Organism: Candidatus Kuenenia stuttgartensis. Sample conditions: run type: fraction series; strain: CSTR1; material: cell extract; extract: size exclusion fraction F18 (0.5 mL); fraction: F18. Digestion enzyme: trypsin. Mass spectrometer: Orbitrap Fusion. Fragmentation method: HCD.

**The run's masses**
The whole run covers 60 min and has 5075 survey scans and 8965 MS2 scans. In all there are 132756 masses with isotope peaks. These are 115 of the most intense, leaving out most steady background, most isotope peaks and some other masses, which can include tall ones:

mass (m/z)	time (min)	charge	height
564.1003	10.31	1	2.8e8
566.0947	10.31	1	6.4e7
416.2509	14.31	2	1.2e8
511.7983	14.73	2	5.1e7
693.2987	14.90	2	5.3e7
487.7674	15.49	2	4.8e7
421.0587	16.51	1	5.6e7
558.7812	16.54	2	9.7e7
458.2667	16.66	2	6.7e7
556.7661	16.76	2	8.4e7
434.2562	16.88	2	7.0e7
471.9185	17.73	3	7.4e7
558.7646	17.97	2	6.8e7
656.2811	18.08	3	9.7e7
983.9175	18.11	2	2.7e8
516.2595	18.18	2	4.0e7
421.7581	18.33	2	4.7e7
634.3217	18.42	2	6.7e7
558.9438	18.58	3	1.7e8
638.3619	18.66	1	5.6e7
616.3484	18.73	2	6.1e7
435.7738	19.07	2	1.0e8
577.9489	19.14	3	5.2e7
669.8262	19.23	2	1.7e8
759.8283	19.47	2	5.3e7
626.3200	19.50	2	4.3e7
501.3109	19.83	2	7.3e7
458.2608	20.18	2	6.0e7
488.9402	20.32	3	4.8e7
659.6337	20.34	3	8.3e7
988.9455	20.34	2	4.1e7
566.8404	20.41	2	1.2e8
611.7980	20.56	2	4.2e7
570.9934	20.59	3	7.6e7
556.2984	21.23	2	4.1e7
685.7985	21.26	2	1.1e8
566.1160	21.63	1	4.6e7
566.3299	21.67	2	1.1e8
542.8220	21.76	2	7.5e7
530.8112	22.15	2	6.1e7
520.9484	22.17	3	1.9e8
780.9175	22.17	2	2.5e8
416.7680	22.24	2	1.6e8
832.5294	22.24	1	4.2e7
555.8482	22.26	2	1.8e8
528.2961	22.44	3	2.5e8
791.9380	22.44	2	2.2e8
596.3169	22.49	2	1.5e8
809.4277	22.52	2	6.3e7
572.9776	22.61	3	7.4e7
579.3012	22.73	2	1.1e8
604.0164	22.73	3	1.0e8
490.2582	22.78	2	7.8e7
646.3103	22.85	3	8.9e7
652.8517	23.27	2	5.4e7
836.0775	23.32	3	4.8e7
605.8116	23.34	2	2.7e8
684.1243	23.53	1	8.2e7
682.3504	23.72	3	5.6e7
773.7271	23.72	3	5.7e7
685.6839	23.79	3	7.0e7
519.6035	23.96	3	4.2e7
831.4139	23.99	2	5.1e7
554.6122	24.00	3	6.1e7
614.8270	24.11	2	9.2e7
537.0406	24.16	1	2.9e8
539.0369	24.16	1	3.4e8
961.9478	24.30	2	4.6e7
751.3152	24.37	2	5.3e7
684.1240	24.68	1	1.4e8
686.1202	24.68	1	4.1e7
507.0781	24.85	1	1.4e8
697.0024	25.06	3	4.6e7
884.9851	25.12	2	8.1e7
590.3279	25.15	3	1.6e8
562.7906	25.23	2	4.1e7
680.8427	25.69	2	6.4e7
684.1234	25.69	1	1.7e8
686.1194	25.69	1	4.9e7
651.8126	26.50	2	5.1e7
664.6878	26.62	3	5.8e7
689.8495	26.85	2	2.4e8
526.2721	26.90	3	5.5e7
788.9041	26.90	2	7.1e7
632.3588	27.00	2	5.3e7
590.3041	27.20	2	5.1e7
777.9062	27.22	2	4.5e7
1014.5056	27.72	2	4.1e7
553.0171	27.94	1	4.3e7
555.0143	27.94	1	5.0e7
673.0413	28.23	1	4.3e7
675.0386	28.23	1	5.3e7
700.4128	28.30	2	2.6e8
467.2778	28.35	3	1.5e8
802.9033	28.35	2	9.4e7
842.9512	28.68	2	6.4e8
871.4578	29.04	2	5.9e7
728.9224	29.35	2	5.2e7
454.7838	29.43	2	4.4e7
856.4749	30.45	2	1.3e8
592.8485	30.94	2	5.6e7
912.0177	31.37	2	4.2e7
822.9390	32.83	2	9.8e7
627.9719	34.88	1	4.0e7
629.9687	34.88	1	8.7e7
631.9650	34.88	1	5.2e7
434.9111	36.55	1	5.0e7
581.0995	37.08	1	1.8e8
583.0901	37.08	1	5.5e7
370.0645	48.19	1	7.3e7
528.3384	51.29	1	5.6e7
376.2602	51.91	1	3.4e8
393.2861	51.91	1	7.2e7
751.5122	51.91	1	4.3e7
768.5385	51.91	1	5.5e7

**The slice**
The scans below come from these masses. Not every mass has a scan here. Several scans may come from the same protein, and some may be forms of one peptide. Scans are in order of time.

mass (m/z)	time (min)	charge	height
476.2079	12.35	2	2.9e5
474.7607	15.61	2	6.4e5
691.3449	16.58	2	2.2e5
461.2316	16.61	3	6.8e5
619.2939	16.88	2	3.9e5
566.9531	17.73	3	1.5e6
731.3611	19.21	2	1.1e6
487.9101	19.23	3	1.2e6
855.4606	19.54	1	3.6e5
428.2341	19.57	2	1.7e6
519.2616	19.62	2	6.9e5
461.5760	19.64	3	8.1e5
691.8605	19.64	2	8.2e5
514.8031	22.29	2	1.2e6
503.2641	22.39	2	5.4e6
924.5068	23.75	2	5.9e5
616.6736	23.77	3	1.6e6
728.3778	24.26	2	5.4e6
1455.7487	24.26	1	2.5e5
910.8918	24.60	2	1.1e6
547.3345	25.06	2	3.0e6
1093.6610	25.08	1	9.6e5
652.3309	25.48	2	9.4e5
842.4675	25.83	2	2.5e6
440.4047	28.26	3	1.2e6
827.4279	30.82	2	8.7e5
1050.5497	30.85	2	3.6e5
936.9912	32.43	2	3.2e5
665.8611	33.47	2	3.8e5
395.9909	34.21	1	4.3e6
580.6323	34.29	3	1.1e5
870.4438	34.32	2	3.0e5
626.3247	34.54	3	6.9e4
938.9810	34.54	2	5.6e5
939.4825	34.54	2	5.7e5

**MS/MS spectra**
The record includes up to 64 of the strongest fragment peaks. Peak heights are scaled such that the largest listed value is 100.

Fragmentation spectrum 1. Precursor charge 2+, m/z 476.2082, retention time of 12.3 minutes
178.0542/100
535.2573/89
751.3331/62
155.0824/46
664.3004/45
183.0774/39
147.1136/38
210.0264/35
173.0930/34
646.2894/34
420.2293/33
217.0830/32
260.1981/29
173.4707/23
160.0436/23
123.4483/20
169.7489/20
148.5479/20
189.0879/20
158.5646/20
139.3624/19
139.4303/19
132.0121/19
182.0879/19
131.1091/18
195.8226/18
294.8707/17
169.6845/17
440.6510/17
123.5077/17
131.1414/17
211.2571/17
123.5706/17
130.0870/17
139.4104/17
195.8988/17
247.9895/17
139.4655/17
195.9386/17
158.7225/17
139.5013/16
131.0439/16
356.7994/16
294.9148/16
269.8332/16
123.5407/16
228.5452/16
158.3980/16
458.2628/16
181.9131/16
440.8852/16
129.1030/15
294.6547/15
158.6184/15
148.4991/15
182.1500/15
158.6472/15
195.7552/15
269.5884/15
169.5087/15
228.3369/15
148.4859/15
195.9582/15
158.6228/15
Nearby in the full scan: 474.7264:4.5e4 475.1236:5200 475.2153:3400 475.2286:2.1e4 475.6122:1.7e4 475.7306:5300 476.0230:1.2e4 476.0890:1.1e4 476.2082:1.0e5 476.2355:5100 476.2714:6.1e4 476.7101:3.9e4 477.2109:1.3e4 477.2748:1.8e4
Peaks accounted for: y(1)+ at 147.1136, y(2)+ at 260.1981, y(3)+ at 420.2293, y(4)+ at 535.2573, y(5)+ at 664.3004, y(6)+ at 751.3331, y(1)-H2O+ at 129.1030, y(1)-NH3+ at 130.0870, y(5)-H2O+ at 646.2894, b(2)-H2O+ at 183.0774, a(2)+ at 173.0930
Rank 1: EASEDC[+57.0215]LK
Confidence: confident

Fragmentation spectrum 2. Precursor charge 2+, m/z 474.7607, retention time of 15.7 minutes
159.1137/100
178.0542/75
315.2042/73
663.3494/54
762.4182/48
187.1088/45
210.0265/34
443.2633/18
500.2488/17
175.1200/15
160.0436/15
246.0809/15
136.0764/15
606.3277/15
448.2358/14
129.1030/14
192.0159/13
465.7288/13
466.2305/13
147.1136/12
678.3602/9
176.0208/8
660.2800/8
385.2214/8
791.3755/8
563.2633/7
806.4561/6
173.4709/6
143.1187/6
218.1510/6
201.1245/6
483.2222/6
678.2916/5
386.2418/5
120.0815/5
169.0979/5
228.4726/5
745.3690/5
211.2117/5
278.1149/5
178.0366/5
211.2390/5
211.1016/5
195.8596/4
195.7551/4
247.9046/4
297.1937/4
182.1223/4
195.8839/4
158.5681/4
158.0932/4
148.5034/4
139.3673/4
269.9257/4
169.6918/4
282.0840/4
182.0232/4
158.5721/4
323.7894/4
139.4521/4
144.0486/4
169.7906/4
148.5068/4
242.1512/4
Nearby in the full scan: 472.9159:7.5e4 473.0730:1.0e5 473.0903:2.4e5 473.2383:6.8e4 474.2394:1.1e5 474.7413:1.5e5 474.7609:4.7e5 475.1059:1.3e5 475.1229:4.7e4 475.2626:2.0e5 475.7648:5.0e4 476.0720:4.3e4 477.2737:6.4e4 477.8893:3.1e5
Peaks accounted for: y(1)+ at 147.1136, y(2)+ at 218.1510, y(3)+ at 315.2042, y(4)+ at 386.2418, y(5)+ at 443.2633, y(6)+ at 606.3277, y(7)+ at 663.3494, y(8)+ at 762.4182, b(2)+ at 187.1088, y(1)-H2O+ at 129.1030, y(2)-NH3+ at 201.1245, y(3)-H2O+ at 297.1937, b(2)-H2O+ at 169.0979, a(2)+ at 159.1137, int(GYG) at 278.1149, Imm-Y at 136.0764
Rank 1: SVVGYGAPAK
Confidence: confident
Looks chimeric with: RLDDC[+57.0215]LR (2+), giving y(1)+ at 175.1200, b(3)+ at 385.2214, y(3)+ at 448.2358, b(4)+ at 500.2488, y(4)+ at 563.2633, b(5)+ at 660.2800, y(5)+ at 678.2916, y(6)+ at 791.3755

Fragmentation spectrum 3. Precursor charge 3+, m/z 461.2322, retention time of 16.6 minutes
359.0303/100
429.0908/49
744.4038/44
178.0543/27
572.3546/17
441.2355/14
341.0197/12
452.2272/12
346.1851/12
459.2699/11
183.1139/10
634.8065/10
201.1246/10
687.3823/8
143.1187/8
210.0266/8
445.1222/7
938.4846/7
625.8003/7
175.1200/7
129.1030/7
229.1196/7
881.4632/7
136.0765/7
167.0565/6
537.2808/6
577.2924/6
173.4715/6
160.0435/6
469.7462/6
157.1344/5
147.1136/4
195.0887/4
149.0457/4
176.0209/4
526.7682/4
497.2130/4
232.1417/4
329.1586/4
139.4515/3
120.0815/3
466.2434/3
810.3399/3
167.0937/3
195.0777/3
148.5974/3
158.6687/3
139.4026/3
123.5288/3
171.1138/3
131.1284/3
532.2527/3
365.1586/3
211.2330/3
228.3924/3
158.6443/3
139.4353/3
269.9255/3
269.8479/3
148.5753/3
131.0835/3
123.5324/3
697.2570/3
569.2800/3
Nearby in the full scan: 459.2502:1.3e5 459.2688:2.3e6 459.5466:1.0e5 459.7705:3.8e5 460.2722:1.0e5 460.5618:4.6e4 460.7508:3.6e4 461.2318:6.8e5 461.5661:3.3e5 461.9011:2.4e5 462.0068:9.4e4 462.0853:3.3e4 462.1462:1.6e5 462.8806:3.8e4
Peaks accounted for: y(1)+ at 175.1200, y(2)+ at 232.1417, y(3)+ at 346.1851, y(4)+ at 459.2699, y(5)+ at 572.3546, y(6)+ at 687.3823, y(7)+ at 744.4038, y(8)+ at 881.4632, y(8)++ at 441.2355, y(9)+ at 938.4846, y(9)++ at 469.7462, y(10)++ at 526.7682, y(11)++ at 577.2924, y(12)++ at 634.8065, b(2)+ at 229.1196, b(8)+ at 810.3399, y(3)-NH3+ at 329.1586, y(12)-H2O++ at 625.8003, a(2)+ at 201.1246
Rank 1: LDTNGHGDIINGR
Confidence: confident

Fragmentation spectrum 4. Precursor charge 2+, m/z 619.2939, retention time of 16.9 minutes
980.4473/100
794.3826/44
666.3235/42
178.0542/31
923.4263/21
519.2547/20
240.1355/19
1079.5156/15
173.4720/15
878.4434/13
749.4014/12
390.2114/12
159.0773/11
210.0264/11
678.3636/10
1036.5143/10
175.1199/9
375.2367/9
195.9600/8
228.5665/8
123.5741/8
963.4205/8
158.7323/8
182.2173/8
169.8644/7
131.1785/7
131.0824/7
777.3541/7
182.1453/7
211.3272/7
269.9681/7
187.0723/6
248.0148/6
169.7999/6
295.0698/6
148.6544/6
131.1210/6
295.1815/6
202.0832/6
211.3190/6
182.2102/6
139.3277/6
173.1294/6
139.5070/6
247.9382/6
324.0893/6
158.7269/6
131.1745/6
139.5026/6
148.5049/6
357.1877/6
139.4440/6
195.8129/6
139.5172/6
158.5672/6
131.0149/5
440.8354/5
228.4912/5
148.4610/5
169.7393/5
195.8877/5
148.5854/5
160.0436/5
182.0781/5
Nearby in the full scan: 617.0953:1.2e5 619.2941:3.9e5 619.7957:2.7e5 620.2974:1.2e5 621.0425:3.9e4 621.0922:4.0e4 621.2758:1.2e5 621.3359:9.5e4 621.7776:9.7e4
Peaks accounted for: y(1)+ at 175.1199, y(3)+ at 390.2114, y(4)+ at 519.2547, y(5)+ at 666.3235, y(6)+ at 794.3826, y(7)+ at 923.4263, y(8)+ at 980.4473, y(9)+ at 1079.5156, b(2)+ at 159.0773, y(6)-NH3+ at 777.3541, y(8)-NH3+ at 963.4205, b(3)-H2O+ at 240.1355, a(2)+ at 131.0824, int(GE) at 187.0723
Rank 1: GTVGEQFENTR
Confidence: confident

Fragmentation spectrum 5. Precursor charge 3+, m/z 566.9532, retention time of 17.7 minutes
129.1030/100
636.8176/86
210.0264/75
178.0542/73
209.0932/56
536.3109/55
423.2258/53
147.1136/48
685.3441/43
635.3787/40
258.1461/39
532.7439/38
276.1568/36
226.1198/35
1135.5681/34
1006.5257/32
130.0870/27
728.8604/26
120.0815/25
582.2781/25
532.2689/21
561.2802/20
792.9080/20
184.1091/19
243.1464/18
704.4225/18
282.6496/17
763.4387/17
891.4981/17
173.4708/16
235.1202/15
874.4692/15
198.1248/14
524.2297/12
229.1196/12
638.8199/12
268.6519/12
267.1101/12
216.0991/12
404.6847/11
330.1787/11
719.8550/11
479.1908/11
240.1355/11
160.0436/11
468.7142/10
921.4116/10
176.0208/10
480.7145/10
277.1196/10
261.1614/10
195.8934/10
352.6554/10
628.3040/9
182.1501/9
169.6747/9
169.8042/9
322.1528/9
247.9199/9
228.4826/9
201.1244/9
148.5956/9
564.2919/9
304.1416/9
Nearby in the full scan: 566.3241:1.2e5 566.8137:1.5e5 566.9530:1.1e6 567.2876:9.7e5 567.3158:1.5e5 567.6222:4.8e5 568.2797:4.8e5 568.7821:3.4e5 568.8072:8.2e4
Peaks accounted for: y(1)+ at 147.1136, y(2)+ at 276.1568, y(3)+ at 423.2258, y(4)+ at 536.3109, y(5)+ at 635.3787, y(6)+ at 763.4387, y(7)+ at 891.4981, y(8)+ at 1006.5257, y(9)+ at 1135.5681, y(10)++ at 636.8176, y(11)++ at 685.3441, y(12)++ at 728.8604, y(13)++ at 792.9080, b(2)+ at 243.1464, b(3)+ at 330.1787, b(5)+ at 564.2919, b(5)++ at 282.6496, b(7)++ at 404.6847, b(8)++ at 468.7142, b(9)++ at 532.7439, b(10)++ at 582.2781, b(11)++ at 638.8199, y(1)-H2O+ at 129.1030, y(1)-NH3+ at 130.0870, y(2)-H2O+ at 258.1461, y(7)-NH3+ at 874.4692, y(10)-NH3++ at 628.3040, y(12)-H2O++ at 719.8550, b(2)-NH3+ at 226.1198, b(9)-NH3++ at 524.2297, prec-NH3+++ at 561.2802, int(PH) at 235.1202, int(LF) at 261.1614, int(HE) at 267.1101, int(FE) at 277.1196, int(SPH-H2O) at 304.1416, int(SPH) at 322.1528, int(PHED) at 479.1908, Imm-F at 120.0815
Rank 1: NKSPHEDQQVLFEK
Confidence: confident

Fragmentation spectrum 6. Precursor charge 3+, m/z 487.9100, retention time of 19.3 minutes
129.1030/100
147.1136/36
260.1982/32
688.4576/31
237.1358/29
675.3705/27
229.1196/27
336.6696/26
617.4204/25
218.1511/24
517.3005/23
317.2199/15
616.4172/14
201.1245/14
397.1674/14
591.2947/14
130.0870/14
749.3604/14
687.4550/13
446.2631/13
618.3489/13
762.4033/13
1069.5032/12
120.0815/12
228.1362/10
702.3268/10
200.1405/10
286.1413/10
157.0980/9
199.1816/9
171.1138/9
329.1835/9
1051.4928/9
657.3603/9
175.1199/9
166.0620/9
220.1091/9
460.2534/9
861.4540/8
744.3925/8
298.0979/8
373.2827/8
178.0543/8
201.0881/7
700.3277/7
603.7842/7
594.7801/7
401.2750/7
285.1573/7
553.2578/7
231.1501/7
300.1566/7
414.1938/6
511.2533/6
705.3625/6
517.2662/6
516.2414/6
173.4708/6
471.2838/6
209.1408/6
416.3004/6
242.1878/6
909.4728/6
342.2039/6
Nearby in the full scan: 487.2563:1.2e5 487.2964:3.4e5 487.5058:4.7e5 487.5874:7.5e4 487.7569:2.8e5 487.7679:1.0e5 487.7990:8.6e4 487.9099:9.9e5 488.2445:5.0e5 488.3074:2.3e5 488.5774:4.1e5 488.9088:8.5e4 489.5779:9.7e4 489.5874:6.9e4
Peaks accounted for: y(1)+ at 147.1136, y(2)+ at 218.1511, y(3)+ at 317.2199, y(4)+ at 446.2631, y(5)+ at 517.3005, y(6)+ at 618.3489, y(7)+ at 675.3705, y(8)+ at 762.4033, y(9)+ at 909.4728, y(10)+ at 1069.5032, y(11)++ at 603.7842, b(2)+ at 157.0980, b(5)+ at 553.2578, b(6)+ at 700.3277, y(1)-NH3+ at 130.0870, y(2)-H2O+ at 200.1405, y(2)-NH3+ at 201.1245, y(7)-H2O+ at 657.3603, y(7)-H2O++ at 329.1835, y(8)-H2O+ at 744.3925, y(10)-H2O+ at 1051.4928, y(11)-H2O++ at 594.7801, a(2)+ at 129.1030, int(VA) at 171.1138, int(AE) at 201.0881, int(VH-CO) at 209.1408, int(EV) at 229.1196, int(VH) at 237.1358, int(HC[+57.0215]) at 298.0979, int(AEV) at 300.1566, int(VHC[+57.0215]) at 397.1674, Imm-F at 120.0815
Rank 1: GVVHC[+57.0215]FSGTAEVAK
Confidence: confident

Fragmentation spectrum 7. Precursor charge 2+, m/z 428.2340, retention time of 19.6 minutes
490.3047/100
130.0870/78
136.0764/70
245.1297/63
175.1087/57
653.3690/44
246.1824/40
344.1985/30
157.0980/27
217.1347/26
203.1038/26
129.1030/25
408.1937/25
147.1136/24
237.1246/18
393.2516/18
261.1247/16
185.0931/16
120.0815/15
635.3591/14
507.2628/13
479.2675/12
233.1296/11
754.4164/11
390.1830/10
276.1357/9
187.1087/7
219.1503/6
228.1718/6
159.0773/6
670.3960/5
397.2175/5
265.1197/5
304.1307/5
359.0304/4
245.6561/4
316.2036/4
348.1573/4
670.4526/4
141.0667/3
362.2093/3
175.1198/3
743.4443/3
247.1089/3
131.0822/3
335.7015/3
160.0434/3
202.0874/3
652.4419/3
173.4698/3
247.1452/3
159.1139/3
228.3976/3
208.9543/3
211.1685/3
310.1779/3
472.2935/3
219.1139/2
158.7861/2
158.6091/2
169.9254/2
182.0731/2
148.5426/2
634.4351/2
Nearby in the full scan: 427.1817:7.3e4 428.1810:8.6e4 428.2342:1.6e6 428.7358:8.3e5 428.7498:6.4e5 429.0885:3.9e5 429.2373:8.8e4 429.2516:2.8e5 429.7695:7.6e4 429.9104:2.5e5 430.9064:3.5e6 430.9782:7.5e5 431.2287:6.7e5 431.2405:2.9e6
Peaks accounted for: y(1)+ at 147.1136, y(2)+ at 246.1824, y(3)+ at 393.2516, y(4)+ at 490.3047, y(4)++ at 245.6561, y(5)+ at 653.3690, y(6)+ at 754.4164, b(2)+ at 203.1038, y(1)-H2O+ at 129.1030, y(1)-NH3+ at 130.0870, y(2)-H2O+ at 228.1718, y(4)-H2O+ at 472.2935, b(2)-H2O+ at 185.0931, b(3)-H2O+ at 348.1573, a(2)+ at 175.1087, int(PF-CO) at 217.1347, int(FV-CO) at 219.1503, int(YP-CO) at 233.1296, int(TY-CO) at 237.1246, int(PF) at 245.1297, int(TY-H2O) at 247.1089, int(FV) at 247.1452, int(YP) at 261.1247, int(TY) at 265.1197, int(PFV) at 344.1985, int(YPF) at 408.1937, int(YPFV) at 507.2628, Imm-F at 120.0815, Imm-Y at 136.0764
Rank 1: TTYPFVK
Confidence: confident

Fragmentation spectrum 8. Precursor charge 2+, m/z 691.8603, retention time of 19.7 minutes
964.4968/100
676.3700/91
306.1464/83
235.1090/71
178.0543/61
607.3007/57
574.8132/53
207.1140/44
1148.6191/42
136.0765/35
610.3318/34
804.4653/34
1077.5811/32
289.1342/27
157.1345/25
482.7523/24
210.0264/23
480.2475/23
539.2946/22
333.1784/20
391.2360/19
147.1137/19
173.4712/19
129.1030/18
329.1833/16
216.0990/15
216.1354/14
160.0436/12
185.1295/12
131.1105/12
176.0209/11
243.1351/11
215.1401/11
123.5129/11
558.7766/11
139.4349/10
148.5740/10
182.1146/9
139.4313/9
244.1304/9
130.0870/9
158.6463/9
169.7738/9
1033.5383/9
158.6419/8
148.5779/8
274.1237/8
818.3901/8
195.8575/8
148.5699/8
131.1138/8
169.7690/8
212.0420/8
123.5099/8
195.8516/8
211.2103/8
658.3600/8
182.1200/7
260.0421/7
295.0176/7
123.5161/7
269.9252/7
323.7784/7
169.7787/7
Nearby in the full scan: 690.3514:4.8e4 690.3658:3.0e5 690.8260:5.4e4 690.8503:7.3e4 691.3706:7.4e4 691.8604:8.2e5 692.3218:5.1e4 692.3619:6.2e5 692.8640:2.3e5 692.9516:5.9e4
Peaks accounted for: y(1)+ at 147.1137, y(3)+ at 333.1784, y(4)+ at 480.2475, y(6)+ at 676.3700, y(7)+ at 804.4653, y(8)+ at 964.4968, y(8)++ at 482.7523, y(9)+ at 1077.5811, y(9)++ at 539.2946, y(10)+ at 1148.6191, y(10)++ at 574.8132, y(11)++ at 610.3318, b(2)+ at 235.1090, b(3)+ at 306.1464, y(1)-H2O+ at 129.1030, y(1)-NH3+ at 130.0870, y(6)-H2O+ at 658.3600, a(2)+ at 207.1140, int(AI-CO) at 157.1345, int(AI) at 185.1295, int(IC[+57.0215]) at 274.1237, int(C[+57.0215]K) at 289.1342, Imm-Y at 136.0765
Rank 1: YAAIC[+57.0215]KPVFGEK
Confidence: confident

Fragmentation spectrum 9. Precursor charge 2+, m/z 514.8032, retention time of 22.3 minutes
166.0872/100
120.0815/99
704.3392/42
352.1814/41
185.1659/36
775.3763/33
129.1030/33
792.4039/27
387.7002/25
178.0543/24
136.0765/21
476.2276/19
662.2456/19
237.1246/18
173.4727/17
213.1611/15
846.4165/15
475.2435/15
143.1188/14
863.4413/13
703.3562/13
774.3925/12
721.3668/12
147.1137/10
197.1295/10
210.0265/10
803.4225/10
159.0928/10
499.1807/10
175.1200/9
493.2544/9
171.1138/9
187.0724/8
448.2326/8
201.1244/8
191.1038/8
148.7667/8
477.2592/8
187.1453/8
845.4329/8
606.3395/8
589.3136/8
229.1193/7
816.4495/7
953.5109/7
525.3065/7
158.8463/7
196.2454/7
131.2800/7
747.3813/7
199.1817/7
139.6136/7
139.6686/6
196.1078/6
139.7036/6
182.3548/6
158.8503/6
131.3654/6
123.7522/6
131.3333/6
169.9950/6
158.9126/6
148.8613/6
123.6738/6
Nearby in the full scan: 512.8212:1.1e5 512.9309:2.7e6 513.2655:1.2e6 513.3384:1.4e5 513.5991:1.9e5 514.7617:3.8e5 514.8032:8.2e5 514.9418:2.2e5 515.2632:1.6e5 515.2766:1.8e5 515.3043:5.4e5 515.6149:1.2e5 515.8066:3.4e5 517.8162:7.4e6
Peaks accounted for: no assignments
Rank 1: no reliable match

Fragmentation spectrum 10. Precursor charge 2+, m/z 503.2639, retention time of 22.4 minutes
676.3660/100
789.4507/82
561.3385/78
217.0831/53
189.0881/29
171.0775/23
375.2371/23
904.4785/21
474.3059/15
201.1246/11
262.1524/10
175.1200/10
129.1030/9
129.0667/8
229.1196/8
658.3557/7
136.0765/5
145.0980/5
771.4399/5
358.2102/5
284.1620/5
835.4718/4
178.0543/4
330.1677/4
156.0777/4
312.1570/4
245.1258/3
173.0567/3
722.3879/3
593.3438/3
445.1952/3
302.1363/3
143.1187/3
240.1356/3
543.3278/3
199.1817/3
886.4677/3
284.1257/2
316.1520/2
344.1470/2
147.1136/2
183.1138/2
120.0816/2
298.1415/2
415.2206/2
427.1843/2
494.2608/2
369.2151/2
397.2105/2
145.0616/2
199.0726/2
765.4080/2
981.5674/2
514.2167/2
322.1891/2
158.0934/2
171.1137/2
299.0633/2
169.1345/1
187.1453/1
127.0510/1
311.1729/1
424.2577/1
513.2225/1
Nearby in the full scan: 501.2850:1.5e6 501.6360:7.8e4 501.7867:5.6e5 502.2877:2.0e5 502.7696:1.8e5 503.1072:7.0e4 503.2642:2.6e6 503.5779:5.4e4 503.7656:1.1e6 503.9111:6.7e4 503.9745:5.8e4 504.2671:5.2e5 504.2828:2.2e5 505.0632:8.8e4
Peaks accounted for: y(1)+ at 175.1200, y(2)+ at 262.1524, y(3)+ at 375.2371, y(4)+ at 474.3059, y(5)+ at 561.3385, y(6)+ at 676.3660, y(7)+ at 789.4507, y(8)+ at 904.4785, b(2)+ at 217.0831, b(3)+ at 330.1677, b(4)+ at 445.1952, y(1)-NH3+ at 158.0934, y(2)-NH3+ at 245.1258, y(3)-NH3+ at 358.2102, y(5)-H2O+ at 543.3278, y(6)-H2O+ at 658.3557, y(7)-H2O+ at 771.4399, y(8)-H2O+ at 886.4677, b(2)-H2O+ at 199.0726, b(3)-H2O+ at 312.1570, b(4)-H2O+ at 427.1843, b(5)-H2O+ at 514.2167, a(2)+ at 189.0881, prec-H2O++ at 494.2608, int(LS-H2O) at 183.1138, int(LS) at 201.1246, int(DL) at 229.1196, int(DSV-H2O) at 284.1257, int(LDS-H2O) at 298.1415, int(DSV) at 302.1363, int(LDS) at 316.1520, int(DLD) at 344.1470, int(LDSV) at 415.2206
Rank 1: TDLDSVLSR
Confidence: confident

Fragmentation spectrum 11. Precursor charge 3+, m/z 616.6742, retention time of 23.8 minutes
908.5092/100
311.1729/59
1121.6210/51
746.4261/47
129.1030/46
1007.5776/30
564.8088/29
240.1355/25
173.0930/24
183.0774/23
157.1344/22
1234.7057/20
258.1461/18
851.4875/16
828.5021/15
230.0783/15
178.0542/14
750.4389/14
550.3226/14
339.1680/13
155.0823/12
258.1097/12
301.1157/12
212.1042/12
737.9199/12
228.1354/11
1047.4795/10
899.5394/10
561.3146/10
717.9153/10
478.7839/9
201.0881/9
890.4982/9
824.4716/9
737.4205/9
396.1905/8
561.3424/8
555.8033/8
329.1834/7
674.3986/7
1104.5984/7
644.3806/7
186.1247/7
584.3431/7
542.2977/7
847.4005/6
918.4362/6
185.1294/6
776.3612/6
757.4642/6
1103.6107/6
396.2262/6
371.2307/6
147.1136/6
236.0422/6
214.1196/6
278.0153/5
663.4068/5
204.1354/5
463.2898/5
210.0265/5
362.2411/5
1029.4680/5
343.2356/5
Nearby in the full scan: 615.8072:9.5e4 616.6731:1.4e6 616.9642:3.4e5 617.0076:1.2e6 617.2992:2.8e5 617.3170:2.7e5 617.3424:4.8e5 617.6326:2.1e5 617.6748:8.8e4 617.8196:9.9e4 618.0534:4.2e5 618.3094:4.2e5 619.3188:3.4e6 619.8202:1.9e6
Peaks accounted for: y(1)+ at 147.1136, y(3)+ at 362.2411, y(4)+ at 463.2898, y(5)+ at 550.3226, y(6)+ at 663.4068, y(7)+ at 750.4389, y(8)+ at 851.4875, y(9)+ at 908.5092, y(10)+ at 1007.5776, y(11)+ at 1121.6210, y(11)++ at 561.3146, y(12)+ at 1234.7057, y(13)++ at 674.3986, y(14)++ at 717.9153, y(15)++ at 746.4261, y(17)++ at 824.4716, b(2)+ at 201.0881, b(3)+ at 258.1097, y(1)-H2O+ at 129.1030, y(9)-H2O+ at 890.4982, y(11)-H2O+ at 1103.6107, y(11)-NH3+ at 1104.5984, y(15)-H2O++ at 737.4205, y(15)-NH3++ at 737.9199, b(2)-H2O+ at 183.0774, b(4)-H2O+ at 339.1680, b(5)-H2O+ at 396.1905, a(2)+ at 173.0930, int(NV-CO) at 186.1247, int(NV) at 214.1196, int(IN) at 228.1354, int(GSI-H2O) at 240.1355, int(GSI) at 258.1461, int(GSII) at 371.2307
Rank 1: EAGVGSIINVGTSLSTSKK
Confidence: confident

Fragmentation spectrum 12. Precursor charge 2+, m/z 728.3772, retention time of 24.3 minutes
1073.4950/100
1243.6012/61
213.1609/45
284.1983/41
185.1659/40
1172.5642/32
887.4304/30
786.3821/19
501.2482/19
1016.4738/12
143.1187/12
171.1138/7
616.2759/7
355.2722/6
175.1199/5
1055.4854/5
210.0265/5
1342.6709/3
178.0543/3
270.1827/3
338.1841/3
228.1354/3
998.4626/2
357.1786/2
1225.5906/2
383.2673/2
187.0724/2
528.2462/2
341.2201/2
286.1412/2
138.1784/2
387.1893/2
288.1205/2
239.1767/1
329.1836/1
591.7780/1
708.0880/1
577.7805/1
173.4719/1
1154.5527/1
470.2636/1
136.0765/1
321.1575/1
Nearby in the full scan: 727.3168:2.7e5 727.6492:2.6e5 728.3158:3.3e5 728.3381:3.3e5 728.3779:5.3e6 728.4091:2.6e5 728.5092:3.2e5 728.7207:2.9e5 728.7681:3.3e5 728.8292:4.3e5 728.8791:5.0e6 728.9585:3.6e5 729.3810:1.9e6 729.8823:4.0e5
Peaks accounted for: y(1)+ at 175.1199, y(2)+ at 338.1841, y(3)+ at 501.2482, y(4)+ at 616.2759, y(6)+ at 786.3821, y(7)+ at 887.4304, y(8)+ at 1016.4738, y(9)+ at 1073.4950, y(10)+ at 1172.5642, y(11)+ at 1243.6012, y(12)+ at 1342.6709, b(2)+ at 213.1609, b(3)+ at 284.1983, b(4)+ at 383.2673, y(2)-NH3+ at 321.1575, y(8)-H2O+ at 998.4626, y(9)-H2O+ at 1055.4854, y(9)-H2O++ at 528.2462, y(10)-H2O+ at 1154.5527, y(10)-H2O++ at 577.7805, y(11)-H2O+ at 1225.5906, a(2)+ at 185.1659, a(4)+ at 355.2722, int(VA-CO) at 143.1187, int(VA) at 171.1138, int(GE) at 187.0724, int(AVG) at 228.1354, int(VAV) at 270.1827, int(VGE) at 286.1412, int(GET) at 288.1205, int(AVGE) at 357.1786, int(VGET) at 387.1893, Imm-Y at 136.0765
Rank 1: IVAVGETGLDYYR
Confidence: confident

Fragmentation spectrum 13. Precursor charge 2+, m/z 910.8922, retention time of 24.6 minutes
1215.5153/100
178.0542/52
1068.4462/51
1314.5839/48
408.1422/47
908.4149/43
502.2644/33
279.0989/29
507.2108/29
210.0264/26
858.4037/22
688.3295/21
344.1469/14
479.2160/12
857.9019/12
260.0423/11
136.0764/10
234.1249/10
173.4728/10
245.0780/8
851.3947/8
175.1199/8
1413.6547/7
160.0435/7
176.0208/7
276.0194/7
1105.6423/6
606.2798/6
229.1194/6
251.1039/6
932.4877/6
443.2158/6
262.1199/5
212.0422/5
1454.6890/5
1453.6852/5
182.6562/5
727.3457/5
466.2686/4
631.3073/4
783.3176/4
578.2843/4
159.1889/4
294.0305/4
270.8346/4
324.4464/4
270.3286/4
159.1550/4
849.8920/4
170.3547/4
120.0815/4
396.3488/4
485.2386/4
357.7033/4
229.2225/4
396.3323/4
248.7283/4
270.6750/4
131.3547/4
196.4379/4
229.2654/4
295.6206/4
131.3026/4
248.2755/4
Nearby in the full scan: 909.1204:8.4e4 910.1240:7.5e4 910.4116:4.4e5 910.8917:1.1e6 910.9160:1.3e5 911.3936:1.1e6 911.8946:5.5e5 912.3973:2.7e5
Peaks accounted for: y(1)+ at 175.1199, y(4)+ at 502.2644, y(5)+ at 631.3073, y(6)+ at 688.3295, y(7)+ at 851.3947, y(8)+ at 908.4149, y(9)+ at 1068.4462, y(10)+ at 1215.5153, y(11)+ at 1314.5839, y(12)+ at 1413.6547, b(2)+ at 279.0989, b(3)+ at 408.1422, b(4)+ at 507.2108, b(5)+ at 606.2798, y(4)-NH3+ at 485.2386, a(2)+ at 251.1039, a(4)+ at 479.2160, a(5)+ at 578.2843, int(EV) at 229.1194, int(DE) at 245.0780, int(DEV) at 344.1469, int(DEVV) at 443.2158, Imm-F at 120.0815, Imm-Y at 136.0764
Rank 1: YDEVVFC[+57.0215]GYGEPTER
Confidence: confident

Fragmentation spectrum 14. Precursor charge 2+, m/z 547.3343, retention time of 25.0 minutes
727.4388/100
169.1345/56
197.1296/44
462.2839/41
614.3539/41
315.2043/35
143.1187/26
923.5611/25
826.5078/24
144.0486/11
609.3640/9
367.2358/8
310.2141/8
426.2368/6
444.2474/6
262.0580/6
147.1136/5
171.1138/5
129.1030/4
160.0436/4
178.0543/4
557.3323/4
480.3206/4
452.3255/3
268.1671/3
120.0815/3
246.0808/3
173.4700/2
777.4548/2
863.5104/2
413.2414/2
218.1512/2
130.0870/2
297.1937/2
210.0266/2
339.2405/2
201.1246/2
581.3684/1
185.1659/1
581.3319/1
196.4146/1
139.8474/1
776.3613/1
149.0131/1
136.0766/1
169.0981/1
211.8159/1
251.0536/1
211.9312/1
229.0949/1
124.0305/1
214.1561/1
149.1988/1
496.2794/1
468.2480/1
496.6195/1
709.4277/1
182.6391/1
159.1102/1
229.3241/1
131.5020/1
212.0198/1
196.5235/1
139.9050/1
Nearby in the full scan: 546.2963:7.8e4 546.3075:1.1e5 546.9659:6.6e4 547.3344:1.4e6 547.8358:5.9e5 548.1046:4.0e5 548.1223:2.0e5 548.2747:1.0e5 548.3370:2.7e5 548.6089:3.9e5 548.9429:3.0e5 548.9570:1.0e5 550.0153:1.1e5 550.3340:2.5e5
Peaks accounted for: y(1)+ at 147.1136, y(2)+ at 218.1512, y(3)+ at 315.2043, y(4)+ at 444.2474, y(5)+ at 557.3323, y(6)+ at 614.3539, y(7)+ at 727.4388, y(8)+ at 826.5078, y(9)+ at 923.5611, y(9)++ at 462.2839, b(2)+ at 171.1138, b(3)+ at 268.1671, b(4)+ at 367.2358, b(5)+ at 480.3206, y(1)-H2O+ at 129.1030, y(1)-NH3+ at 130.0870, y(2)-NH3+ at 201.1246, y(3)-H2O+ at 297.1937, y(4)-H2O+ at 426.2368, y(7)-H2O+ at 709.4277, a(2)+ at 143.1187, a(4)+ at 339.2405, a(5)+ at 452.3255, int(PA) at 169.0981, int(PV-CO) at 169.1345, int(PV) at 197.1296, int(IPV) at 310.2141, int(LGIE) at 413.2414, int(PVLGIE) at 609.3640
Rank 1: GIPVLGIEPAK
Confidence: confident

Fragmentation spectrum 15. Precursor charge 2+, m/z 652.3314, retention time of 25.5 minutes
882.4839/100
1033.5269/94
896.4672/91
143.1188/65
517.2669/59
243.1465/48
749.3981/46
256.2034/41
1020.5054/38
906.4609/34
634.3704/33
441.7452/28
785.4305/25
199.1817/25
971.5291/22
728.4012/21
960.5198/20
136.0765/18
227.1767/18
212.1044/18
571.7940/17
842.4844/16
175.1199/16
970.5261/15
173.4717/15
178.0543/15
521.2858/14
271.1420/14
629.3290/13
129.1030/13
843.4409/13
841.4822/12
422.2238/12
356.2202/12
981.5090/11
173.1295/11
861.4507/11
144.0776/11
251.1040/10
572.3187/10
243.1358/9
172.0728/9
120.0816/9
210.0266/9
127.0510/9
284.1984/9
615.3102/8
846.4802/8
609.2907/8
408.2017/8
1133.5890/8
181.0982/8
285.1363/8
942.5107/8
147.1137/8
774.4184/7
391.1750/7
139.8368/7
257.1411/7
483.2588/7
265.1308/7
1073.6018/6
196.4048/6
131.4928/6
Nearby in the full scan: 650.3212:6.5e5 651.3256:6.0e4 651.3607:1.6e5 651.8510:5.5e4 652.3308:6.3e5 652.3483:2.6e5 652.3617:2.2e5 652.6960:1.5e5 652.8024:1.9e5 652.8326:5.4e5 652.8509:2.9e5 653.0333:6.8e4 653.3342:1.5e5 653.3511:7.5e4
Peaks accounted for: no assignments
Rank 1: unidentified

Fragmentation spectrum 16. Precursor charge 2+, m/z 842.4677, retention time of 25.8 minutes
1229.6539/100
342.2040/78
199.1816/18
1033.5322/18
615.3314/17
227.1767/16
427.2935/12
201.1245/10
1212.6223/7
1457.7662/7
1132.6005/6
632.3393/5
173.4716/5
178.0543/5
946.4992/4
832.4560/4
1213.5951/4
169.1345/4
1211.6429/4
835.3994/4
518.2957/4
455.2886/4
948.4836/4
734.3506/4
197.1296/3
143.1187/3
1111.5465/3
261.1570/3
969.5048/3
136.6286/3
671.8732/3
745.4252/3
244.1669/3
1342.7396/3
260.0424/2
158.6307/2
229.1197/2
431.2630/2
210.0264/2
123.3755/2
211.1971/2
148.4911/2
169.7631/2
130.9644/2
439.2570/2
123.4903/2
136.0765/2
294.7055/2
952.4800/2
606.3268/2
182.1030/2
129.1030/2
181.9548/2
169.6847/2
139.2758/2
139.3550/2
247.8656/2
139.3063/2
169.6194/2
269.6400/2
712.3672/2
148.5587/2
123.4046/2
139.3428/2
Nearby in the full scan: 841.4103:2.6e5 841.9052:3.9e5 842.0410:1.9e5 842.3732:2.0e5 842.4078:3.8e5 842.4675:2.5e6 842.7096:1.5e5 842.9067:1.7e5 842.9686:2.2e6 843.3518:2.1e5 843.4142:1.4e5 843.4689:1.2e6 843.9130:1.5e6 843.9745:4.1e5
Peaks accounted for: y(2)+ at 261.1570, y(4)+ at 431.2630, y(5)+ at 518.2957, y(6)+ at 632.3393, y(7)+ at 745.4252, y(8)+ at 832.4560, y(9)+ at 946.4992, y(10)+ at 1033.5322, y(11)+ at 1132.6005, y(12)+ at 1229.6539, y(12)++ at 615.3314, y(13)+ at 1342.7396, y(13)++ at 671.8732, y(14)+ at 1457.7662, b(2)+ at 227.1767, b(3)+ at 342.2040, b(4)+ at 455.2886, y(1)-H2O+ at 129.1030, y(12)-H2O+ at 1211.6429, y(12)-NH3+ at 1212.6223, y(12)-H2O++ at 606.3268, a(2)+ at 199.1816, a(4)+ at 427.2935, int(PV-CO) at 169.1345, int(PV) at 197.1296, int(SL) at 201.1245, int(ID) at 229.1197, int(IDIP) at 439.2570
Rank 1: LIDIPVSNSLNSGINK
Confidence: confident

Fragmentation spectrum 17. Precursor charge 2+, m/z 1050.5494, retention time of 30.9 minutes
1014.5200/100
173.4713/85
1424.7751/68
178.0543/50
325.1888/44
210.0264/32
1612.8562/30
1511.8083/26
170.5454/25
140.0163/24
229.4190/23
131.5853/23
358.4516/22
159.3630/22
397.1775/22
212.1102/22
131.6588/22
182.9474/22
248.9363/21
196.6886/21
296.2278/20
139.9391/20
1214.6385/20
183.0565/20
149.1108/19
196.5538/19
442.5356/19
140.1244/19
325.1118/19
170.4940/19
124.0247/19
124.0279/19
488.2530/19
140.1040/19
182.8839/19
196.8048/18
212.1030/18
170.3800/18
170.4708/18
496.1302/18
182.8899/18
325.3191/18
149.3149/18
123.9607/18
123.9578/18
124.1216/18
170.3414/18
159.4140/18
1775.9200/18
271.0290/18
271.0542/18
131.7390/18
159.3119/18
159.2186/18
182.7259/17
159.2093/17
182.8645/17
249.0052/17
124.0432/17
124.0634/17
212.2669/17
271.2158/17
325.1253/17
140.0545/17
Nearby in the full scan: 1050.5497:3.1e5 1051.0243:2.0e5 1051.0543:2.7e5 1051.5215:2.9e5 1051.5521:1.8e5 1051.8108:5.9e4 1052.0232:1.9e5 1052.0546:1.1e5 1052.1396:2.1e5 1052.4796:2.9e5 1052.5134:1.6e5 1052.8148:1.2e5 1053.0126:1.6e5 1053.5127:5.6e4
Peaks accounted for: y(9)+ at 1014.5200, y(11)+ at 1214.6385, y(14)+ at 1511.8083, y(15)+ at 1612.8562, y(16)+ at 1775.9200, b(2)+ at 212.1030, b(3)+ at 325.1888, b(4)+ at 488.2530, b(14)+ at 1424.7751
Rank 1: NPIYTSPLSLPGAIINNC[+57.0215]R
Confidence: probable

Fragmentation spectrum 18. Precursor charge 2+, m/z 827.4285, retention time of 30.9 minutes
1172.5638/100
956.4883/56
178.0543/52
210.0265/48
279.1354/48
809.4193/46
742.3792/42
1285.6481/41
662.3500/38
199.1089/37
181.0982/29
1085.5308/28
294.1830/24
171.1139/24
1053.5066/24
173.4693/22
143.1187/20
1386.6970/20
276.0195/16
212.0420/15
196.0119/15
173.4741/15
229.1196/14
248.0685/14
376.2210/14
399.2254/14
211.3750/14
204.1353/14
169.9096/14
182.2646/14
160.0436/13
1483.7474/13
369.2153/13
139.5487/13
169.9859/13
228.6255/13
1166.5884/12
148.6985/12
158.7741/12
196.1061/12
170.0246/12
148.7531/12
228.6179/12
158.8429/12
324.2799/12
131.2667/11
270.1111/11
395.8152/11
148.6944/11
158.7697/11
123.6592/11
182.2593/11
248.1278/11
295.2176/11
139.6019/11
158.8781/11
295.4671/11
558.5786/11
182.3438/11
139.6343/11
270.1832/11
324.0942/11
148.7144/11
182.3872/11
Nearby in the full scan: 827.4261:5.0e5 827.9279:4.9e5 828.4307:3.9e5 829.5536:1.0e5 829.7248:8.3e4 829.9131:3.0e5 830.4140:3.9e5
Peaks accounted for: y(2)+ at 204.1353, y(4)+ at 376.2210, y(7)+ at 662.3500, y(8)+ at 809.4193, y(9)+ at 956.4883, y(10)+ at 1085.5308, y(11)+ at 1172.5638, y(12)+ at 1285.6481, y(13)+ at 1386.6970, y(14)+ at 1483.7474, y(14)++ at 742.3792, b(2)+ at 171.1139, b(4)+ at 369.2153, a(2)+ at 143.1187, int(PTIS) at 399.2254
Rank 1: GIPTISEFFGTQTAGK
Confidence: confident

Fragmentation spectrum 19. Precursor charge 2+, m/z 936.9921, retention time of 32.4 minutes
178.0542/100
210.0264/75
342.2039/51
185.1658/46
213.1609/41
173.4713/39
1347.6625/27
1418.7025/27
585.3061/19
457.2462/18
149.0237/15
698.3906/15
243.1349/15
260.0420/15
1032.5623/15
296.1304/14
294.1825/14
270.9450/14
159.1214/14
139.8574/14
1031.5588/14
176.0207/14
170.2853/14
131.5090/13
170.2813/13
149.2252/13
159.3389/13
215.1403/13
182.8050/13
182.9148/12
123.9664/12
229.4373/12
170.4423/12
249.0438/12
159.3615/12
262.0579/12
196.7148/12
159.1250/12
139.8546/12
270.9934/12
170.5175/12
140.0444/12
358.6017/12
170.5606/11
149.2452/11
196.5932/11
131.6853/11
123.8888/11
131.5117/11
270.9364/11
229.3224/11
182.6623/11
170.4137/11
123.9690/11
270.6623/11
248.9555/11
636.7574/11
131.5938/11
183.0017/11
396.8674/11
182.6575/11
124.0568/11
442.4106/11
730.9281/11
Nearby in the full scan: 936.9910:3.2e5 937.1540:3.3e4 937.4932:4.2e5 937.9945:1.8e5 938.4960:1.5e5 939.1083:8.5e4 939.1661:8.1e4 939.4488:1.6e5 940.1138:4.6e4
Peaks accounted for: y(2)+ at 294.1825, y(3)+ at 457.2462, y(4)+ at 585.3061, y(5)+ at 698.3906, y(8)+ at 1031.5588, y(11)+ at 1347.6625, y(12)+ at 1418.7025, b(2)+ at 213.1609, b(3)+ at 342.2039, a(2)+ at 185.1658, y(8)+ 13C at 1032.5623
Rank 1: VIEIASNDGYLLQYFK
Confidence: confident

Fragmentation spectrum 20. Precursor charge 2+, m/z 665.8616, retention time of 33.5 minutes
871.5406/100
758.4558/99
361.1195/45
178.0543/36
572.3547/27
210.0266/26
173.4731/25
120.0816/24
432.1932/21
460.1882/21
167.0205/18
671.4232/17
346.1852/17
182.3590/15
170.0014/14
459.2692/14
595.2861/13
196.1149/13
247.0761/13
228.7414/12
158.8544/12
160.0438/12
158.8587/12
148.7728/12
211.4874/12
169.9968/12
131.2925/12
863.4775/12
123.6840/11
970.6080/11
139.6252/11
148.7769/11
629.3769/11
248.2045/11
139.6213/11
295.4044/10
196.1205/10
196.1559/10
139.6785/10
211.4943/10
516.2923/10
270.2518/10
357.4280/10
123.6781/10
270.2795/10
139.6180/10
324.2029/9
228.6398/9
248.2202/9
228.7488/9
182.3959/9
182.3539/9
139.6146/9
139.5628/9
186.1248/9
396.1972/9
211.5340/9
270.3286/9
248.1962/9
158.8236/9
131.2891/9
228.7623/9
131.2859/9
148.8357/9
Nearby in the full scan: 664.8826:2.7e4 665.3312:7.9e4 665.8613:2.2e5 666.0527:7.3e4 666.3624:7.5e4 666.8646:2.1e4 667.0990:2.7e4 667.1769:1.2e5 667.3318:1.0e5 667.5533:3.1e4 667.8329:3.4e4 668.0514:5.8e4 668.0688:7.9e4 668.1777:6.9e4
Peaks accounted for: y(4)+ at 346.1852, y(5)+ at 459.2692, y(6)+ at 572.3547, y(7)+ at 671.4232, y(8)+ at 758.4558, y(9)+ at 871.5406, y(10)+ at 970.6080, b(2)+ at 247.0761, b(3)+ at 361.1195, b(4)+ at 460.1882, a(4)+ at 432.1932
Rank 1: MDNVISVILGGGR
Confidence: confident
Looks chimeric with: THNLEPYFESFINNLR (3+), giving y(4)+ at 516.2923, b(5)+ at 595.2861, y(5)+ at 629.3769, y(7)+ at 863.4775

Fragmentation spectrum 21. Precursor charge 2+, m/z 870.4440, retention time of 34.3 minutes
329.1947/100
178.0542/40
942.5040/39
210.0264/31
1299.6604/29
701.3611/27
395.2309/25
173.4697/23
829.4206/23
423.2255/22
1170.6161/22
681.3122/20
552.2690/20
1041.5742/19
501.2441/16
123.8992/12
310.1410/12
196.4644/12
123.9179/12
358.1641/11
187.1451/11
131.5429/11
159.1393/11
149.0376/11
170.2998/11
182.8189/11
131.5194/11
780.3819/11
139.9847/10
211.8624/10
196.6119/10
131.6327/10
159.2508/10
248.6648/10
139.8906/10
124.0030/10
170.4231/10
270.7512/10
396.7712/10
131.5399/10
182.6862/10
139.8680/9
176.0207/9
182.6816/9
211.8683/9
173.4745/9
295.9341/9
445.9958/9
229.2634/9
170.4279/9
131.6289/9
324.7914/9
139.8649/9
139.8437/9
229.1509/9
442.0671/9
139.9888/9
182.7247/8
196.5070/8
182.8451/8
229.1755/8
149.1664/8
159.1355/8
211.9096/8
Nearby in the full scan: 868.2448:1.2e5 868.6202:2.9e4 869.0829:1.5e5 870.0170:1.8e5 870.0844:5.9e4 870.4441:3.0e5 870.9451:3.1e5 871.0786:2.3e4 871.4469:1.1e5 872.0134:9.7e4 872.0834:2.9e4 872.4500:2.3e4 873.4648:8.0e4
Peaks accounted for: y(3)+ at 329.1947, y(5)+ at 501.2441, y(7)+ at 701.3611, y(8)+ at 829.4206, y(9)+ at 942.5040, y(10)+ at 1041.5742, y(11)+ at 1170.6161, y(12)+ at 1299.6604, b(3)-H2O+ at 310.1410, b(4)-H2O+ at 423.2255, b(5)-H2O+ at 552.2690, b(6)-H2O+ at 681.3122, b(7)-H2O+ at 780.3819, int(EEV) at 358.1641
Rank 1: EPTIEEVLQSIGDPGR
Confidence: confident

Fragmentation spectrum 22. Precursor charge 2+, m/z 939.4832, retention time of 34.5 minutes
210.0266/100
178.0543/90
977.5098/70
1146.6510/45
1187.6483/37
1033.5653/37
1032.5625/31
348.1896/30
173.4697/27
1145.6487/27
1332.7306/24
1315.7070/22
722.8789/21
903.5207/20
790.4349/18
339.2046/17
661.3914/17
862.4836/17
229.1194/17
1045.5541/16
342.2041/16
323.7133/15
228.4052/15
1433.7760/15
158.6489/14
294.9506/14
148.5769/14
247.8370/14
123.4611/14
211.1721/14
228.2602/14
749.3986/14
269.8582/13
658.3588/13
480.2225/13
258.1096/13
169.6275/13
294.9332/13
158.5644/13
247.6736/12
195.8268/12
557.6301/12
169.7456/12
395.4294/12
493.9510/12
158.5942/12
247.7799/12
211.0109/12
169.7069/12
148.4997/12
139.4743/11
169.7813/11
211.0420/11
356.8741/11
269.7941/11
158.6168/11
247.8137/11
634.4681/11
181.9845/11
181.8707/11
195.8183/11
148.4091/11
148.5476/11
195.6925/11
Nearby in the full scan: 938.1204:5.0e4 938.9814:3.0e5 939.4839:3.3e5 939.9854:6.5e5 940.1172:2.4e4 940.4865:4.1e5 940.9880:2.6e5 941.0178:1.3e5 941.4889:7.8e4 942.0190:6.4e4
Peaks accounted for: y(4)+ at 348.1896, y(7)+ at 661.3914, y(8)+ at 790.4349, y(9)+ at 903.5207, y(10)+ at 1032.5625, y(11)+ at 1145.6487, y(10)+ 13C at 1033.5653, y(11)+ 13C at 1146.6510
Rank 1: VSEETWLELESLIGGSK via the M+1 peak
Confidence: probable

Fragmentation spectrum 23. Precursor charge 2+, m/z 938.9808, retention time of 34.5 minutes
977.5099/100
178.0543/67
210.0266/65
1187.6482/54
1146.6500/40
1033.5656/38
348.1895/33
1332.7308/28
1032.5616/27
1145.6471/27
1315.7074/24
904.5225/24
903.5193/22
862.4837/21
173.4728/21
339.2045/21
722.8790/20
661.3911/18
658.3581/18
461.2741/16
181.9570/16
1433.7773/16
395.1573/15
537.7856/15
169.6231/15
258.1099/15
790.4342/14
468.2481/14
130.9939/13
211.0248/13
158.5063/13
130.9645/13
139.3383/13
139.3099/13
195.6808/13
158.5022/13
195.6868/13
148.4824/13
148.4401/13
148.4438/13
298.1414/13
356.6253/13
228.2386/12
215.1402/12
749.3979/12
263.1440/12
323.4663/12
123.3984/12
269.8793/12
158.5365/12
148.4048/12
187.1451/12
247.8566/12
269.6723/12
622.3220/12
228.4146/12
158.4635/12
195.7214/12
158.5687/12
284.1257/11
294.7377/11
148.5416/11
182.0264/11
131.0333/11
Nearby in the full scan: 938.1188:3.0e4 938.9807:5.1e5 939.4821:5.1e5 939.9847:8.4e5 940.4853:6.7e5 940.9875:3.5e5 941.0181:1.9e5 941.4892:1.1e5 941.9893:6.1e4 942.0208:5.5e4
Peaks accounted for: y(4)+ at 348.1895, y(5)+ at 461.2741, y(7)+ at 661.3911, y(8)+ at 790.4342, y(9)+ at 903.5193, y(10)+ at 1032.5616, y(11)+ at 1145.6471, b(3)-H2O+ at 298.1414, y(9)+ 13C at 904.5225
Rank 1: VSEETWLELESLIGGSK
Confidence: probable

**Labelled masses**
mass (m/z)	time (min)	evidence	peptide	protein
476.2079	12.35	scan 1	EASEDC[+57.0215]LK	Radical SAM core domain-containing protein (Q1Q243)
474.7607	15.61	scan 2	SVVGYGAPAK	Putative C-methyltransferase NovU (Q1Q6Y1)
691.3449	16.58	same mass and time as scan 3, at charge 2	LDTNGHGDIINGR	Radical SAM core domain-containing protein (Q1Q243)
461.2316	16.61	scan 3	LDTNGHGDIINGR	Radical SAM core domain-containing protein (Q1Q243)
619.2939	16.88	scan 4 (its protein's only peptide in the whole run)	GTVGEQFENTR	cbk (rests on one peptide)
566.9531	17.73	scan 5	NKSPHEDQQVLFEK	Radical SAM core domain-containing protein (Q1Q243)
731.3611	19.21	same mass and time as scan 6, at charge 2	GVVHC[+57.0215]FSGTAEVAK	Radical SAM core domain-containing protein (Q1Q243)
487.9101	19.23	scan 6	GVVHC[+57.0215]FSGTAEVAK	Radical SAM core domain-containing protein (Q1Q243)
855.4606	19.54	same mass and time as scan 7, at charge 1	TTYPFVK	Radical SAM core domain-containing protein (Q1Q243)
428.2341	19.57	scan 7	TTYPFVK	Radical SAM core domain-containing protein (Q1Q243)
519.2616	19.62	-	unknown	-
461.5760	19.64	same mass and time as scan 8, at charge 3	YAAIC[+57.0215]KPVFGEK	Radical SAM core domain-containing protein (Q1Q243)
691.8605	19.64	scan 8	YAAIC[+57.0215]KPVFGEK	Radical SAM core domain-containing protein (Q1Q243)
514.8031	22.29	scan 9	unknown	-
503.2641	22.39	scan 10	TDLDSVLSR	Radical SAM core domain-containing protein (Q1Q243)
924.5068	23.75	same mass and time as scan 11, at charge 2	EAGVGSIINVGTSLSTSKK	Radical SAM core domain-containing protein (Q1Q243)
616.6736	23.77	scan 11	EAGVGSIINVGTSLSTSKK	Radical SAM core domain-containing protein (Q1Q243)
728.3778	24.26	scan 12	IVAVGETGLDYYR	Radical SAM core domain-containing protein (Q1Q243)
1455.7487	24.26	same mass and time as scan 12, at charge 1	IVAVGETGLDYYR	Radical SAM core domain-containing protein (Q1Q243)
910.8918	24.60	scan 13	YDEVVFC[+57.0215]GYGEPTER	Radical SAM core domain-containing protein (Q1Q243)
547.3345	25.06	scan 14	GIPVLGIEPAK	Putative C-methyltransferase NovU (Q1Q6Y1)
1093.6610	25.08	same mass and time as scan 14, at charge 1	GIPVLGIEPAK	Putative C-methyltransferase NovU (Q1Q6Y1)
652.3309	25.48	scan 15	unknown	-
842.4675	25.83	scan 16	LIDIPVSNSLNSGINK	glgC
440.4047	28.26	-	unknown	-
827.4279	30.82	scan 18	GIPTISEFFGTQTAGK	Putative C-methyltransferase NovU (Q1Q6Y1)
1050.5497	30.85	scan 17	NPIYTSPLSLPGAIINNC[+57.0215]R	glgC
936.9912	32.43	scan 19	VIEIASNDGYLLQYFK	Putative C-methyltransferase NovU (Q1Q6Y1)
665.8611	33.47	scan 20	MDNVISVILGGGR	glgC
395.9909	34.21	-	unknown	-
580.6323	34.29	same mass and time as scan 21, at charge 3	EPTIEEVLQSIGDPGR	Radical SAM core domain-containing protein (Q1Q243)
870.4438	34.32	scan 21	EPTIEEVLQSIGDPGR	Radical SAM core domain-containing protein (Q1Q243)
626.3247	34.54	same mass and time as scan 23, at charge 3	VSEETWLELESLIGGSK	Radical SAM core domain-containing protein (Q1Q243)
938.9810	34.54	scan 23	VSEETWLELESLIGGSK	Radical SAM core domain-containing protein (Q1Q243)
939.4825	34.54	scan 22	VSEETWLELESLIGGSK via the M+1 peak	Radical SAM core domain-containing protein (Q1Q243)

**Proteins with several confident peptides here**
- Scans 1, 3, 5, 6, 7, 8, 10, 11, 12, 13, 21, 22 and 23: 12 peptides of Radical SAM core domain-containing protein (KSMBR1_0808, Q1Q243, Kuenenia stuttgartiensis). These scans cover residues 31-39, 42-60, 85-128, 146-153, 165-178, 304-310, 319-349, 369-381 and 406-417 of its 471 residues.
- Scans 2, 14, 18 and 19: 4 peptides of Putative C-methyltransferase NovU (KsCSTR_34760, Q1Q6Y1, Kuenenia stuttgartiensis). These scans cover residues 103-118, 121-131, 141-156 and 315-324 of its 410 residues.
- Scans 16, 17 and 20: 3 peptides of Glucose-1-phosphate adenylyltransferase (glgC, Q1PUT0, Kuenenia stuttgartiensis). These scans cover residues 1-13, 37-52 and 286-304 of its 426 residues.